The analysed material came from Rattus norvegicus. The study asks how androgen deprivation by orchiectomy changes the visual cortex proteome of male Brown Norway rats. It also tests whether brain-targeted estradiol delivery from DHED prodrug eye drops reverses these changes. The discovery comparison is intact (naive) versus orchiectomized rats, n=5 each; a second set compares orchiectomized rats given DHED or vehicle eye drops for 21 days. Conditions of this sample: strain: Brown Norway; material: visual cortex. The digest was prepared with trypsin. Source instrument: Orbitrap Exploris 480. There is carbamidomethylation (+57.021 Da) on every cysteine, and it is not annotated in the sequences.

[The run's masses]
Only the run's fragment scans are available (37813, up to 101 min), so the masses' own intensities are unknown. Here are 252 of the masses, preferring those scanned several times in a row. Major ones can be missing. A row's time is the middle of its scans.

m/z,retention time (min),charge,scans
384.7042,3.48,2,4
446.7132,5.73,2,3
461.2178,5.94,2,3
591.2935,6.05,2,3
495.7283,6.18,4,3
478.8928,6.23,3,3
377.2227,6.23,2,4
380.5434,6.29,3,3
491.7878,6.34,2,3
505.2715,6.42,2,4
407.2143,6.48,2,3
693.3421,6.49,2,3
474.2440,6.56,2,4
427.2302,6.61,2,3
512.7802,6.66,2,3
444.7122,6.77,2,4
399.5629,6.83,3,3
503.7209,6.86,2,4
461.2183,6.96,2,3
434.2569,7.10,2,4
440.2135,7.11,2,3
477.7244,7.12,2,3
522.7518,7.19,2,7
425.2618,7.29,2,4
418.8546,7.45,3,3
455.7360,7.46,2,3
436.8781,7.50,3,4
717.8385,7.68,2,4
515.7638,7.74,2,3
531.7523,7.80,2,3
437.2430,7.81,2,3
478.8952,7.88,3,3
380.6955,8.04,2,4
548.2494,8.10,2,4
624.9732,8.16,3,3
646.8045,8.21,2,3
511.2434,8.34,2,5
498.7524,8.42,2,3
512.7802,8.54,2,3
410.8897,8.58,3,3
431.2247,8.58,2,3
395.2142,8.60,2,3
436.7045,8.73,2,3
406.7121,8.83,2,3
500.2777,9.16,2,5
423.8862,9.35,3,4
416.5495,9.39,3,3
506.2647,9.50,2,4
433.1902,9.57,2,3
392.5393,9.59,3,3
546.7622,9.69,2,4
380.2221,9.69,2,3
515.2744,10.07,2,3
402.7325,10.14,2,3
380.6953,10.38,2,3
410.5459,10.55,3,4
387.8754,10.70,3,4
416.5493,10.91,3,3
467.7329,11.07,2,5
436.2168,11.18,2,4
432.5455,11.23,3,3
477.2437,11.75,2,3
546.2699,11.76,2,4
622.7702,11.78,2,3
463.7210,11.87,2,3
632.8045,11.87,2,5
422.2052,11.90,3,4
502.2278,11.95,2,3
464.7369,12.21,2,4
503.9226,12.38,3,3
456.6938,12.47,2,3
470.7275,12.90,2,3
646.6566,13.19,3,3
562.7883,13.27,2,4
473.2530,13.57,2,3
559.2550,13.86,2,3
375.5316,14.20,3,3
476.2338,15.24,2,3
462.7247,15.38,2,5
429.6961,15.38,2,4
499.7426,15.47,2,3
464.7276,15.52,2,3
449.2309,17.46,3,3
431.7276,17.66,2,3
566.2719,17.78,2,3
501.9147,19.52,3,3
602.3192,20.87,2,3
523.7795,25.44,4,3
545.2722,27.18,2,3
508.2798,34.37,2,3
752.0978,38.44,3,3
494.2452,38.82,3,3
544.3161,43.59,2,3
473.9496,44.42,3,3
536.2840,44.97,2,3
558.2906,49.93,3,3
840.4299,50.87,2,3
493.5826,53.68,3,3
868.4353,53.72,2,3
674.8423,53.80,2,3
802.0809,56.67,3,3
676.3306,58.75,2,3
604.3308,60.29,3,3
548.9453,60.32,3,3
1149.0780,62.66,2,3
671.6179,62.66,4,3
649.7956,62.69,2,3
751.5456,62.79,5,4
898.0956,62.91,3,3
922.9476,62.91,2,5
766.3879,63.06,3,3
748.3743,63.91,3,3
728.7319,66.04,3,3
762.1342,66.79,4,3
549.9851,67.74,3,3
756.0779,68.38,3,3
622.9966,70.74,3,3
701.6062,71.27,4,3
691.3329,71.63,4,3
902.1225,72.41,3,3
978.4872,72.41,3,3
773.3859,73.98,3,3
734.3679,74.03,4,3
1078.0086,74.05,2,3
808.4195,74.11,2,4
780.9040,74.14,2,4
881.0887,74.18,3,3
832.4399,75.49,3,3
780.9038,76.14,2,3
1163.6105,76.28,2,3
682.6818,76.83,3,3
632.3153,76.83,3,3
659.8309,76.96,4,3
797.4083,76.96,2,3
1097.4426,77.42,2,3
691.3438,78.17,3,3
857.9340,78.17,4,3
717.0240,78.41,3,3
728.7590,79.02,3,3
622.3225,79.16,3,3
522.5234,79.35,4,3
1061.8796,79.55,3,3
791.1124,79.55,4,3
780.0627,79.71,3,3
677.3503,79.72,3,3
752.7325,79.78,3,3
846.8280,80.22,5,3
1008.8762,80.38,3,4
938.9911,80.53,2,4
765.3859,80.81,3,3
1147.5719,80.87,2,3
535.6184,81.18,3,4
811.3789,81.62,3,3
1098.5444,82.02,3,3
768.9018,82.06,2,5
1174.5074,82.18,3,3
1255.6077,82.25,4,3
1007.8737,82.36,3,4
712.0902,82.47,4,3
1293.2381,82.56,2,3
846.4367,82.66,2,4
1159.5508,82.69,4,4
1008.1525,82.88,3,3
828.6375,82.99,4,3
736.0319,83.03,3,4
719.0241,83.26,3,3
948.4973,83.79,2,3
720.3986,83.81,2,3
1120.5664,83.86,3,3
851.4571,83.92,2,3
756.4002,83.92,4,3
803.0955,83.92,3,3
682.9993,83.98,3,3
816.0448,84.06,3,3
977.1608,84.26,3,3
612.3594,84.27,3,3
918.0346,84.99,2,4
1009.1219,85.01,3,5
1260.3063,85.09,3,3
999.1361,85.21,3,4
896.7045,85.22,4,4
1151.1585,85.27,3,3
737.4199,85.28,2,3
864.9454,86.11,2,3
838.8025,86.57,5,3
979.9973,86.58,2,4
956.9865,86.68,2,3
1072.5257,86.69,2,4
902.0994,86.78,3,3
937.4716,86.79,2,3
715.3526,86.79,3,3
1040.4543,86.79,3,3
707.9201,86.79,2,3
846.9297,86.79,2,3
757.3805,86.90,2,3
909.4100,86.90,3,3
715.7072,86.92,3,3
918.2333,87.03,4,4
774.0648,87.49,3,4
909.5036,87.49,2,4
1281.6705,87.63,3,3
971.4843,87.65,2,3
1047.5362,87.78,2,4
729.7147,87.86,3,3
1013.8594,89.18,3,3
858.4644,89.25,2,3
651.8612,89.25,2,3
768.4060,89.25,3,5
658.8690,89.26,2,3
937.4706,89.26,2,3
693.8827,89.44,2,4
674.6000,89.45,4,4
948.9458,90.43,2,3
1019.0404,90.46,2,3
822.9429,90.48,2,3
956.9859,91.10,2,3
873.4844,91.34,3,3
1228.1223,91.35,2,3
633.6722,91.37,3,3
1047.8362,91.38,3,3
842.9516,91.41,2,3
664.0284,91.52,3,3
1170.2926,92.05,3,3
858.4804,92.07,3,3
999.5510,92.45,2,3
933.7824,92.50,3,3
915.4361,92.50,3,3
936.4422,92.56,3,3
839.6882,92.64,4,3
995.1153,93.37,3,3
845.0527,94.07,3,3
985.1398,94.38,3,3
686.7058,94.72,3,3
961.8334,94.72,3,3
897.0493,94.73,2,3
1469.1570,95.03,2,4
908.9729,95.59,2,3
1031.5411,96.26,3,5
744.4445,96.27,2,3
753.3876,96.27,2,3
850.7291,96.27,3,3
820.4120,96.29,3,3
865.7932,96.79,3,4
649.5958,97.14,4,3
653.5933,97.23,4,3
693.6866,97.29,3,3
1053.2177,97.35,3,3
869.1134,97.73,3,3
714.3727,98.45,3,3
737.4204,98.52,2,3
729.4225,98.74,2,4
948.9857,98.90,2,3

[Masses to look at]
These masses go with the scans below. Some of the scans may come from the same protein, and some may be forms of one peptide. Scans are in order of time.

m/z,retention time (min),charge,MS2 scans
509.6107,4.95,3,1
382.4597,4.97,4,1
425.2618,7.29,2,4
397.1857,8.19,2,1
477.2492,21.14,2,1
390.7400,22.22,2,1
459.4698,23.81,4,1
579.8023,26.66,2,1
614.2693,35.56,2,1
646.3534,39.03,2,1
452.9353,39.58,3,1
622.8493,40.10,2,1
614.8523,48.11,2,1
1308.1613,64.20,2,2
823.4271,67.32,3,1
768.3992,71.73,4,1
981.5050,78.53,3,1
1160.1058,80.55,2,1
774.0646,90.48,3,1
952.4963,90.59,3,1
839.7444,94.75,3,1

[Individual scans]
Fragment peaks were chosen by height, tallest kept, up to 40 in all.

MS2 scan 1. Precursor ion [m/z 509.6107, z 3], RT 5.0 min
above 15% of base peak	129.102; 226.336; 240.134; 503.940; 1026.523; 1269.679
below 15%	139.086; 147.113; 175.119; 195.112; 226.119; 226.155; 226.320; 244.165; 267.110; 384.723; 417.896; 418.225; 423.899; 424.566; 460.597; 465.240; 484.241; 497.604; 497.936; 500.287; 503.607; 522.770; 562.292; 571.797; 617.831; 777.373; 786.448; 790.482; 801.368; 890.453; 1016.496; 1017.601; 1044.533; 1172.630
Peak identities:
  129.102 y1-H2O
  147.113 y1
  226.155 y2-H2O
  240.134 b2-H2O
  244.165 y2
  384.723 y6-H2O 2+
  423.899 y10 3+
  484.241 int. PKEE
  503.607 p-H2O 3+
  503.940 p-NH3 3+
  522.770 y8 2+
  786.448 y6
  1026.523 b8
  1044.533 y8
  1172.630 y9
  1269.679 y10
Candidates:
1. EKPKEEEREKPK - secure
Protein: Arsenite-resistance protein 2 (Srrt, A0A8I6AM26)

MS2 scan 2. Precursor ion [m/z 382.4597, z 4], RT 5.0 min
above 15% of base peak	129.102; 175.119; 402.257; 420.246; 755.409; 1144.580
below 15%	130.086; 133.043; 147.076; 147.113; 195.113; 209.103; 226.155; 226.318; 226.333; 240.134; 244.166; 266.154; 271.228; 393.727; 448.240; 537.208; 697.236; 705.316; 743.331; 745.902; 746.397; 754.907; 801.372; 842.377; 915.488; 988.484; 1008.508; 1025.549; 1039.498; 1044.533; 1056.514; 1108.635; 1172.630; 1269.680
The same neutral mass as scan 1, in a different charge state and at about the same time. The peaks in common include that scan's y1, y2, y8, y9 and y10.
Peak identities:
  129.102 y1-H2O
  130.086 y1-NH3
  147.113 y1
  226.155 y2-H2O
  240.134 b2-H2O
  244.166 y2
  393.727 y6 2+
  915.488 y7
  1008.508 b8-H2O
  1044.533 y8
  1172.630 y9
  1269.680 y10
Candidates:
1. EKPKEEEREKPK - secure
Protein: Arsenite-resistance protein 2 (Srrt, A0A8I6AM26)

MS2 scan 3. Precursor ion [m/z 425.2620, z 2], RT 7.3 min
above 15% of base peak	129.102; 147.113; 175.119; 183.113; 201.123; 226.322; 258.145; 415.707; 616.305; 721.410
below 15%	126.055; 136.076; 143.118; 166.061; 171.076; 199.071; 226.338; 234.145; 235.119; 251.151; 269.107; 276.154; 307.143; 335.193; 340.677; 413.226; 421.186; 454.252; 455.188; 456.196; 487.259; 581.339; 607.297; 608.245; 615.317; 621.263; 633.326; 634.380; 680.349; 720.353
Peak identities:
  129.102 y1-H2O
  147.113 y1
  234.145 y2
  721.410 y6
Candidates:
1. KLFNLSK - uncertain
Protein: Small ribosomal subunit protein eS6 (Rps6, P62755), if the peptide is right

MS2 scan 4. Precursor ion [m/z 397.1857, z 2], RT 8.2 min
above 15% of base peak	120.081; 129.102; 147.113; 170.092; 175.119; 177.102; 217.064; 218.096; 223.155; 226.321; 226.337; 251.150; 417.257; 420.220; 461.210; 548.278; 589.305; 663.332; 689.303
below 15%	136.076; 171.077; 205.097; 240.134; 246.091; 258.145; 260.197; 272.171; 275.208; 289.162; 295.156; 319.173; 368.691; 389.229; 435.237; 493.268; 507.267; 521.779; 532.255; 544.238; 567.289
Peak identities:
  175.119 y1
  218.096 a2
  246.091 b2
  319.173 y3
  420.220 y4
  548.278 y5
Candidates:
1. NMQTSGR - secure
Protein: Microtubule-associated protein RP/EB family member 3 (Mapre3, Q5XIT1)

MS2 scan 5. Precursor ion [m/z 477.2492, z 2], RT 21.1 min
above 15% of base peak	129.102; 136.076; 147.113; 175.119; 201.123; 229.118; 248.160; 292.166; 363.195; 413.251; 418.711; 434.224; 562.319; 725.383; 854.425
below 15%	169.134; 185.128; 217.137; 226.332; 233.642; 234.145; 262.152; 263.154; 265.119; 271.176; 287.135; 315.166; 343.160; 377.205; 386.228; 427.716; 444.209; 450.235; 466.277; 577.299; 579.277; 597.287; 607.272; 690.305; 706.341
Peak identities:
  129.102 y1-H2O
  136.076 Imm-Y
  147.113 y1
  201.123 a2
  229.118 b2
  248.160 y2
  315.166 int. SQV
  363.195 y6 2+
  562.319 y5
  579.277 a5
  607.272 b5
  706.341 b6
  725.383 y6
Candidates:
1. EVYSQVTK - favoured

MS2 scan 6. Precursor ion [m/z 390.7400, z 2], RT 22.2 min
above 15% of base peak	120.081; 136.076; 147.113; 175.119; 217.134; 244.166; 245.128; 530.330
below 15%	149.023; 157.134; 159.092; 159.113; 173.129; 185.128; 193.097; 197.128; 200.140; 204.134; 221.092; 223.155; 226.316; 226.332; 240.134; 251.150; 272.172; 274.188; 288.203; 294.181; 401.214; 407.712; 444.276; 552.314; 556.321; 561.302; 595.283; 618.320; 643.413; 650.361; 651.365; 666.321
Peak identities:
  147.113 y1
  223.155 a2
  251.150 b2
  530.330 y5
  643.413 y6
Candidates:
1. HILVGNK - probable
Protein: Oxysterol-binding protein-related protein 1 (Osbpl1a, Q8K4M9)

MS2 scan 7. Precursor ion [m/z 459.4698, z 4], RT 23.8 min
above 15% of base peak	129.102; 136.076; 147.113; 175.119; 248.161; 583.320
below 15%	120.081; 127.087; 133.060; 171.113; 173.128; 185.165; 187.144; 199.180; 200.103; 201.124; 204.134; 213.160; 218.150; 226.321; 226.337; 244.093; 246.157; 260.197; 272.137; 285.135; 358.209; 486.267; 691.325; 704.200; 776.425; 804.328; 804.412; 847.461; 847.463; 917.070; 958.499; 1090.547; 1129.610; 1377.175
Peak identities:
  175.119 y1
  776.425 y6
  847.463 y7
  958.499 y8-NH3
  1090.547 y9
Candidates:
1. AMENGEIDQASEEKKR - probable
Protein: Oxysterol-binding protein-related protein 1 (Osbpl1a, Q8K4M9)

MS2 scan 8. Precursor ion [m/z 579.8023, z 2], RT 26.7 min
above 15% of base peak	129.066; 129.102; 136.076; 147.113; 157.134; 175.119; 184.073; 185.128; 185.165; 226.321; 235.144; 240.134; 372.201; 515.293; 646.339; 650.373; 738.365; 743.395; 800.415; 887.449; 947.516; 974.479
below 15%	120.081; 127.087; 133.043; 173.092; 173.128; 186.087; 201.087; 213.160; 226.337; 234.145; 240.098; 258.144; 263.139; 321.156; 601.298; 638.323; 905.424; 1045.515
Peak identities:
  129.102 y1-H2O
  147.113 y1
  157.134 a2
  185.128 b2
  234.145 y2
  372.201 y7 2+
  646.339 y6
  743.395 y7
  800.415 y8
  887.449 y9
  974.479 y10
  1045.515 y11
Candidates:
1. LASSGPPSEVSK - secure
Protein: Tankyrase 1 binding protein 1 (Tnks1bp1, D3ZF26)

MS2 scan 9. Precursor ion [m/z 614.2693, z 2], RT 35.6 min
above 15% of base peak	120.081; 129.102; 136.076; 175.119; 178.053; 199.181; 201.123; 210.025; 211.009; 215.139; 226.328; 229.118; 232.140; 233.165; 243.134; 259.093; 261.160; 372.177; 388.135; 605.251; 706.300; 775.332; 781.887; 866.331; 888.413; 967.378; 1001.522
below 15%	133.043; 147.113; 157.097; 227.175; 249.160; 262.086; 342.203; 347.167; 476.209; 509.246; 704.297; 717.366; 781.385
Peak identities:
  120.081 Imm-F
  133.043 Imm-C(cam)
  175.119 y1
  215.139 int. LT
  232.140 y2
  233.165 a2
  259.093 int. EE
  261.160 b2
  262.086 int. TC
  347.167 y3
  476.209 y4
  605.251 y5
  706.300 y6
  866.331 y7
  967.378 y8
Candidates:
1. FLTCTEEDGR - secure
Protein: Phytanoyl-CoA hydroxylase-interacting protein-like (Phyhipl, Q6AYN4)

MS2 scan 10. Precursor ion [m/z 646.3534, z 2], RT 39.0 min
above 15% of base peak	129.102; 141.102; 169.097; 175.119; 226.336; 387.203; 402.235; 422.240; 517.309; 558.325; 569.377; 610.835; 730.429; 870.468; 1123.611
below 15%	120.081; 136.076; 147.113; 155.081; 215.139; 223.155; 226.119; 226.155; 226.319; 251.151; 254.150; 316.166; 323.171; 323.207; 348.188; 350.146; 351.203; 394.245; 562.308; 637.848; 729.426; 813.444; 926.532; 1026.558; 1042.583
Peak identities:
  129.102 y1-H2O
  141.102 a2
  147.113 y1
  155.081 int. PG
  169.097 b2
  226.119 int. QP
  254.150 int. PGV
  323.171 b4
  348.188 y4
  351.203 int. PPGV
  394.245 a5
  422.240 b5
  558.325 y6
  562.308 y12 2+
  610.835 y13 2+
  870.468 y9
  1026.558 y11
  1123.611 y12
Candidates:
1. APPGVPSQPIGSGK - secure
Protein: Isoform 4 of Dynamin-1 (Dnm1, P21575-4)

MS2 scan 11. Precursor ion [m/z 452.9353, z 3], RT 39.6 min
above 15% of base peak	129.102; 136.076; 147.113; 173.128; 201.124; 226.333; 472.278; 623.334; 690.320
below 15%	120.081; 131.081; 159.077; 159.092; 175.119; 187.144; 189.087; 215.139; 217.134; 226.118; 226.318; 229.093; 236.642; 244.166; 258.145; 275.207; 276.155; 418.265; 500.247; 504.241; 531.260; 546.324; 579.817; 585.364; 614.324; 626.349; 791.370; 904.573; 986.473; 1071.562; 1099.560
Peak identities:
  129.102 y1-H2O
  147.113 y1
  236.642 y4 2+
  258.145 y2-H2O
  276.155 y2
  472.278 y4
  531.260 b5
  585.364 y5
Candidates:
1. KMGVDKIIPVEK - probable
Protein: Microtubule-associated protein RP/EB family member 3 (Mapre3, Q5XIT1)

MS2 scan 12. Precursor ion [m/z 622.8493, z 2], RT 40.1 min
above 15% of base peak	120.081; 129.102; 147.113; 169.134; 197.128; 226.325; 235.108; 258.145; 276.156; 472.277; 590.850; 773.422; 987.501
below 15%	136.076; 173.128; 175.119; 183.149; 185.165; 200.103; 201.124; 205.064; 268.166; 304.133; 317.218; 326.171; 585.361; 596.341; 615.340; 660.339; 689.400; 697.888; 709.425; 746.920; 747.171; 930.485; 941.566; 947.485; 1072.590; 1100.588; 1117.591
Compared with scan 11, this peptide measures about 112.10 Da lighter. Shared peaks include that scan's y1, y2, y4 and y5.
Peak identities:
  129.102 y1-H2O
  147.113 y1
  205.064 b2
  258.145 y2-H2O
  276.156 y2
  304.133 b3
  326.171 int. PVE
  472.277 y4
  585.361 y5
  590.850 p-CH4SO 2+
  596.341 b6-CH4SO
  660.339 b6
  709.425 b7-CH4SO
  773.422 b7
  941.566 y8
Candidates:
1. M(ox)GVDKIIPVEK - secure
Protein: Microtubule-associated protein RP/EB family member 3 (Mapre3, Q5XIT1)

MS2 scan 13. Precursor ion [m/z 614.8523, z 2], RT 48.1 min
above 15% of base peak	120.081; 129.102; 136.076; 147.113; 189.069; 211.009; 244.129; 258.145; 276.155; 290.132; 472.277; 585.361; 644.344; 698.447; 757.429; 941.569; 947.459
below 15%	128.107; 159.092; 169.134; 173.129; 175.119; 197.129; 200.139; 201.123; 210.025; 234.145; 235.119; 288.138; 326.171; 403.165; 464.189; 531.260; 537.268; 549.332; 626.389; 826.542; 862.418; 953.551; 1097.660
Against scan 12, this peptide measures about 15.99 Da lighter. The peaks in common include scan 12's y1, y2, y4, y5 and y8. Moved by the same mass: scan 12's b2 to 189.069, b3 to 288.138, b6 to 644.344, b7 to 757.429.
Peak identities:
  129.102 y1-H2O
  147.113 y1
  169.134 int. PV-CO
  189.069 b2
  197.129 int. PV
  244.129 int. DK
  258.145 y2-H2O
  276.155 y2
  288.138 b3
  326.171 int. PVE
  403.165 b4
  472.277 y4
  531.260 b5
  549.332 y10 2+
  585.361 y5
  644.344 b6
  698.447 y6
  757.429 b7
  826.542 y7
  941.569 y8
  953.551 b9
  1097.660 y10
Candidates:
1. MGVDKIIPVEK - secure
Protein: Microtubule-associated protein RP/EB family member 3 (Mapre3, Q5XIT1)

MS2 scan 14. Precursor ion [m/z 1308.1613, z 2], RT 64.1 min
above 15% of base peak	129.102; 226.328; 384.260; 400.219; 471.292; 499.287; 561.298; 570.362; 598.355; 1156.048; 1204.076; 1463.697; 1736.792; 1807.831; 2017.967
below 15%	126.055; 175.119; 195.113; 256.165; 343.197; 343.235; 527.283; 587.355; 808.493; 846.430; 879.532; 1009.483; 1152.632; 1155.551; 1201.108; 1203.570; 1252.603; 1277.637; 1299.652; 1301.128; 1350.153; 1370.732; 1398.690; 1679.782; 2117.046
Peak identities: none
Candidates: no confident match

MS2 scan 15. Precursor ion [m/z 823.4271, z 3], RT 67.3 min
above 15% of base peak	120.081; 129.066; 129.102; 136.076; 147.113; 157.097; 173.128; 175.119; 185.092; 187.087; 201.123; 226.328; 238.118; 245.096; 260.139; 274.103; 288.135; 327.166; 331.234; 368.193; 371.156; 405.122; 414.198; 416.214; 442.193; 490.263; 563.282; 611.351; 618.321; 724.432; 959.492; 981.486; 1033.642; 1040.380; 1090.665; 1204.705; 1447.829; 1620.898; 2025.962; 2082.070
Peak identities:
  129.102 y1-H2O
  147.113 y1
  201.123 y2-NH3
  260.139 a2
  274.103 int. SAD
  288.135 b2
  331.234 y3
  371.156 int. SADP
  1620.898 y16
  2082.070 y21
Candidates:
1. TWVTSSADPVSEHGVSTSPVLLAK - uncertain
Protein: Tankyrase 1 binding protein 1 (Tnks1bp1, D3ZF26), if the peptide is right

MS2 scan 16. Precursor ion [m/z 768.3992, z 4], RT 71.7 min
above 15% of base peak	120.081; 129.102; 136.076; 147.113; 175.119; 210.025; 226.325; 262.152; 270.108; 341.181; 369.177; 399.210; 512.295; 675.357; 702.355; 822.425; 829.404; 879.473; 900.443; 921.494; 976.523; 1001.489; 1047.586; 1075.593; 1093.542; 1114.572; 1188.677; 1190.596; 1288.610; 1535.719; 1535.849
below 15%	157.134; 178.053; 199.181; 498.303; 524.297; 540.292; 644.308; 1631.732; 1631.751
Peak identities: none
Candidates: not identified

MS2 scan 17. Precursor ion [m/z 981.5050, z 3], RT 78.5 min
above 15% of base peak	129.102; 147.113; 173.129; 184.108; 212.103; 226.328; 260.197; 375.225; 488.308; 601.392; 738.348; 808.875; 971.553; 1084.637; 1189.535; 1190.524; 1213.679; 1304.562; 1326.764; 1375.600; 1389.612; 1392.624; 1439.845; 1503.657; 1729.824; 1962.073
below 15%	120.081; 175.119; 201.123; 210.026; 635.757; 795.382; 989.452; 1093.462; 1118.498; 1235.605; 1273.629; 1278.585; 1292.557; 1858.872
Peak identities:
  129.102 y1-H2O
  147.113 y1
  184.108 a2
  212.103 b2
  260.197 y2
  375.225 y3
  488.308 y4
  601.392 y5
  738.348 b7
  795.382 b8
  808.875 b16 2+
  971.553 y8
  989.452 b10
  1084.637 y9
  1118.498 b11
  1189.535 b12
  1213.679 y10
  1304.562 b13
  1326.764 y11
  1375.600 b14
  1439.845 y12
  1503.657 b15
  1729.824 b17
  1858.872 b18
Candidates:
1. NPPSARN(deam)GGHEADAQILELNQQLLDLK - probable
Protein: Microtubule-associated protein RP/EB family member 3 (Mapre3, Q5XIT1)

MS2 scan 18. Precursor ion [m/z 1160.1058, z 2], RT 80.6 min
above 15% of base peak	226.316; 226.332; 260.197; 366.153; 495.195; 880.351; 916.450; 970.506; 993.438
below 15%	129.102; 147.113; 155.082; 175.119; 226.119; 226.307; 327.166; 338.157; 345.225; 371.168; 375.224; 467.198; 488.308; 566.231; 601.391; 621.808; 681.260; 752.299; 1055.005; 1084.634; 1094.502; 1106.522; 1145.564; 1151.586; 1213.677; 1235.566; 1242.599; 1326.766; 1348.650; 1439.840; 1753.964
Relative to scan 17, this peptide measures about 623.30 Da lighter. Shared peaks include that scan's y2, y3, y4, y5, y9, y10, y11 and y12. Moved by the same mass: that scan's b10 to 366.153 (b4 here), b11 to 495.195 (b5 here), b12 to 566.231 (b6 here), b13 to 681.260 (b7 here), b14 to 752.299 (b8 here).
Peak identities:
  129.102 y1-H2O
  147.113 y1
  260.197 y2
  338.157 a4
  366.153 b4
  371.168 int. NQQ
  375.224 y3
  467.198 a5
  488.308 y4
  495.195 b5
  566.231 b6
  601.391 y5
  681.260 b7
  752.299 b8
  880.351 b9
  916.450 b17 2+
  993.438 b10
  1084.634 y9
  1106.522 b11
  1151.586 p-NH3 2+
  1213.677 y10
  1235.566 b12
  1326.766 y11
  1348.650 b13
  1439.840 y12
  1753.964 y15
Candidates:
1. NGGHEADAQILELNQQLLDLK - secure
Protein: Microtubule-associated protein RP/EB family member 3 (Mapre3, Q5XIT1)

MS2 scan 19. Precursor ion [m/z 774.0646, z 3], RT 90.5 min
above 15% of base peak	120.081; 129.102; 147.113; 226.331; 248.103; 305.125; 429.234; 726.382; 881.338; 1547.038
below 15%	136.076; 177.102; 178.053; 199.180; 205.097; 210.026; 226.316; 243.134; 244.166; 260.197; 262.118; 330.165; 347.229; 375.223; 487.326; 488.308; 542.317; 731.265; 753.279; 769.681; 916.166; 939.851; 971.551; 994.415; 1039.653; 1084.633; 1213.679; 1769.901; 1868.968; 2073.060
Relative to scan 18, this peptide measures about 0.97 Da heavier. Recurring here: that scan's y1, y2, y3, y4, y9 and y10. Moved by the same mass: scan 18's b8 to 753.279, b9 to 881.338, b10 to 994.415.
Peak identities:
  129.102 y1-H2O
  147.113 y1
  260.197 y2
  375.223 y3
  488.308 y4
  753.279 b8
  881.338 b9
  971.551 y8
  994.415 b10
  1084.633 y9
  1213.679 y10
Candidates:
1. N(deam)GGHEADAQILELNQQLLDLK - probable
Protein: Microtubule-associated protein RP/EB family member 3 (Mapre3, Q5XIT1)

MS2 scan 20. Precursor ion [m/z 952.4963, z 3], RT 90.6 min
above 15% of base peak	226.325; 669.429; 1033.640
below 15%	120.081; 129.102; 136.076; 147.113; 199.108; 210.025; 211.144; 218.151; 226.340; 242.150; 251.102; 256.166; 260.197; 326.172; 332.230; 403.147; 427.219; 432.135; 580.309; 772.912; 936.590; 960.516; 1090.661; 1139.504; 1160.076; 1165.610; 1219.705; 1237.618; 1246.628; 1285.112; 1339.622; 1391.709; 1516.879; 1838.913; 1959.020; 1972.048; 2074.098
Peak identities:
  129.102 y1-H2O
  147.113 y1
  218.151 y2
  427.219 int. PTVE
  432.135 b5
  580.309 int. PQSPAV
  669.429 y6
  936.590 y9
  1033.640 y10
  1090.661 y11
  1139.504 b12
  1219.705 y12
  1339.622 b14
  1516.879 y15
Candidates:
1. DGGDSQPQSPAVLSPTVEGPPGIPLLQAK - probable
Protein: Tankyrase 1 binding protein 1 (Tnks1bp1, D3ZF26)

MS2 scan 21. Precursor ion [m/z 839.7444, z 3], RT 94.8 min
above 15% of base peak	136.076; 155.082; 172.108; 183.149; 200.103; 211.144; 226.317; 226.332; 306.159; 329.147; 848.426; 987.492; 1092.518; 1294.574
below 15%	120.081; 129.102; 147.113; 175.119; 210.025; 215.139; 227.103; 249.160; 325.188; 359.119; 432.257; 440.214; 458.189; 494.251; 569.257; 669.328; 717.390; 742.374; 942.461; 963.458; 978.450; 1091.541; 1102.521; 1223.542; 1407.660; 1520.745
Peak identities: none
Candidates: no reliable match

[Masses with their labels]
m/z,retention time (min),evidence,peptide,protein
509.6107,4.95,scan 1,EKPKEEEREKPK,Srrt
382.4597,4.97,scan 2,EKPKEEEREKPK,Srrt
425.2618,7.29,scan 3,KLFNLSK (only a guess),"Rps6, if the peptide is right"
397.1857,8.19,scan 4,NMQTSGR,Mapre3
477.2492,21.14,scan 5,EVYSQVTK (uncertain),-
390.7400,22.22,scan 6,HILVGNK,Osbpl1a
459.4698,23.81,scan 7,AMENGEIDQASEEKKR,Osbpl1a
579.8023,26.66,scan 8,LASSGPPSEVSK,Tnks1bp1
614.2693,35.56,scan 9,FLTCTEEDGR,Phyhipl
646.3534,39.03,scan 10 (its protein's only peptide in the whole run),APPGVPSQPIGSGK,Dnm1 (rests on one peptide)
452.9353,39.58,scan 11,KMGVDKIIPVEK,Mapre3
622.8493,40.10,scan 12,M(ox)GVDKIIPVEK,Mapre3
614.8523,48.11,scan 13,MGVDKIIPVEK,Mapre3
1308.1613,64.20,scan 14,no label,-
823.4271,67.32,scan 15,TWVTSSADPVSEHGVSTSPVLLAK (uncertain),"Tnks1bp1, if the peptide is right"
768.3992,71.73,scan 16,no label,-
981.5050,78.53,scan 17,NPPSARN(deam)GGHEADAQILELNQQLLDLK,Mapre3
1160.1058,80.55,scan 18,NGGHEADAQILELNQQLLDLK,Mapre3
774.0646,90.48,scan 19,N(deam)GGHEADAQILELNQQLLDLK,Mapre3
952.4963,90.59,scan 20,DGGDSQPQSPAVLSPTVEGPPGIPLLQAK,Tnks1bp1
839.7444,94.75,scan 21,no label,-

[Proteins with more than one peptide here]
- Scans 4, 11, 12, 13, 17, 18 and 19: 5 peptides of Microtubule-associated protein RP/EB family member 3 (Mapre3, Q5XIT1). These scans cover residues 84-95, 168-174 and 187-213 of its 281 residues.
- Scans 6 and 7: 2 peptides of Oxysterol-binding protein-related protein 1 (Osbpl1a, Q8K4M9). These scans cover residues 223-229 and 880-895 of its 950 residues.
- Scans 8 and 20: 2 peptides of Tankyrase 1 binding protein 1 (Tnks1bp1, D3ZF26). These scans cover residues 252-263 and 554-582 of its 1705 residues. Scan 15 may belong here too.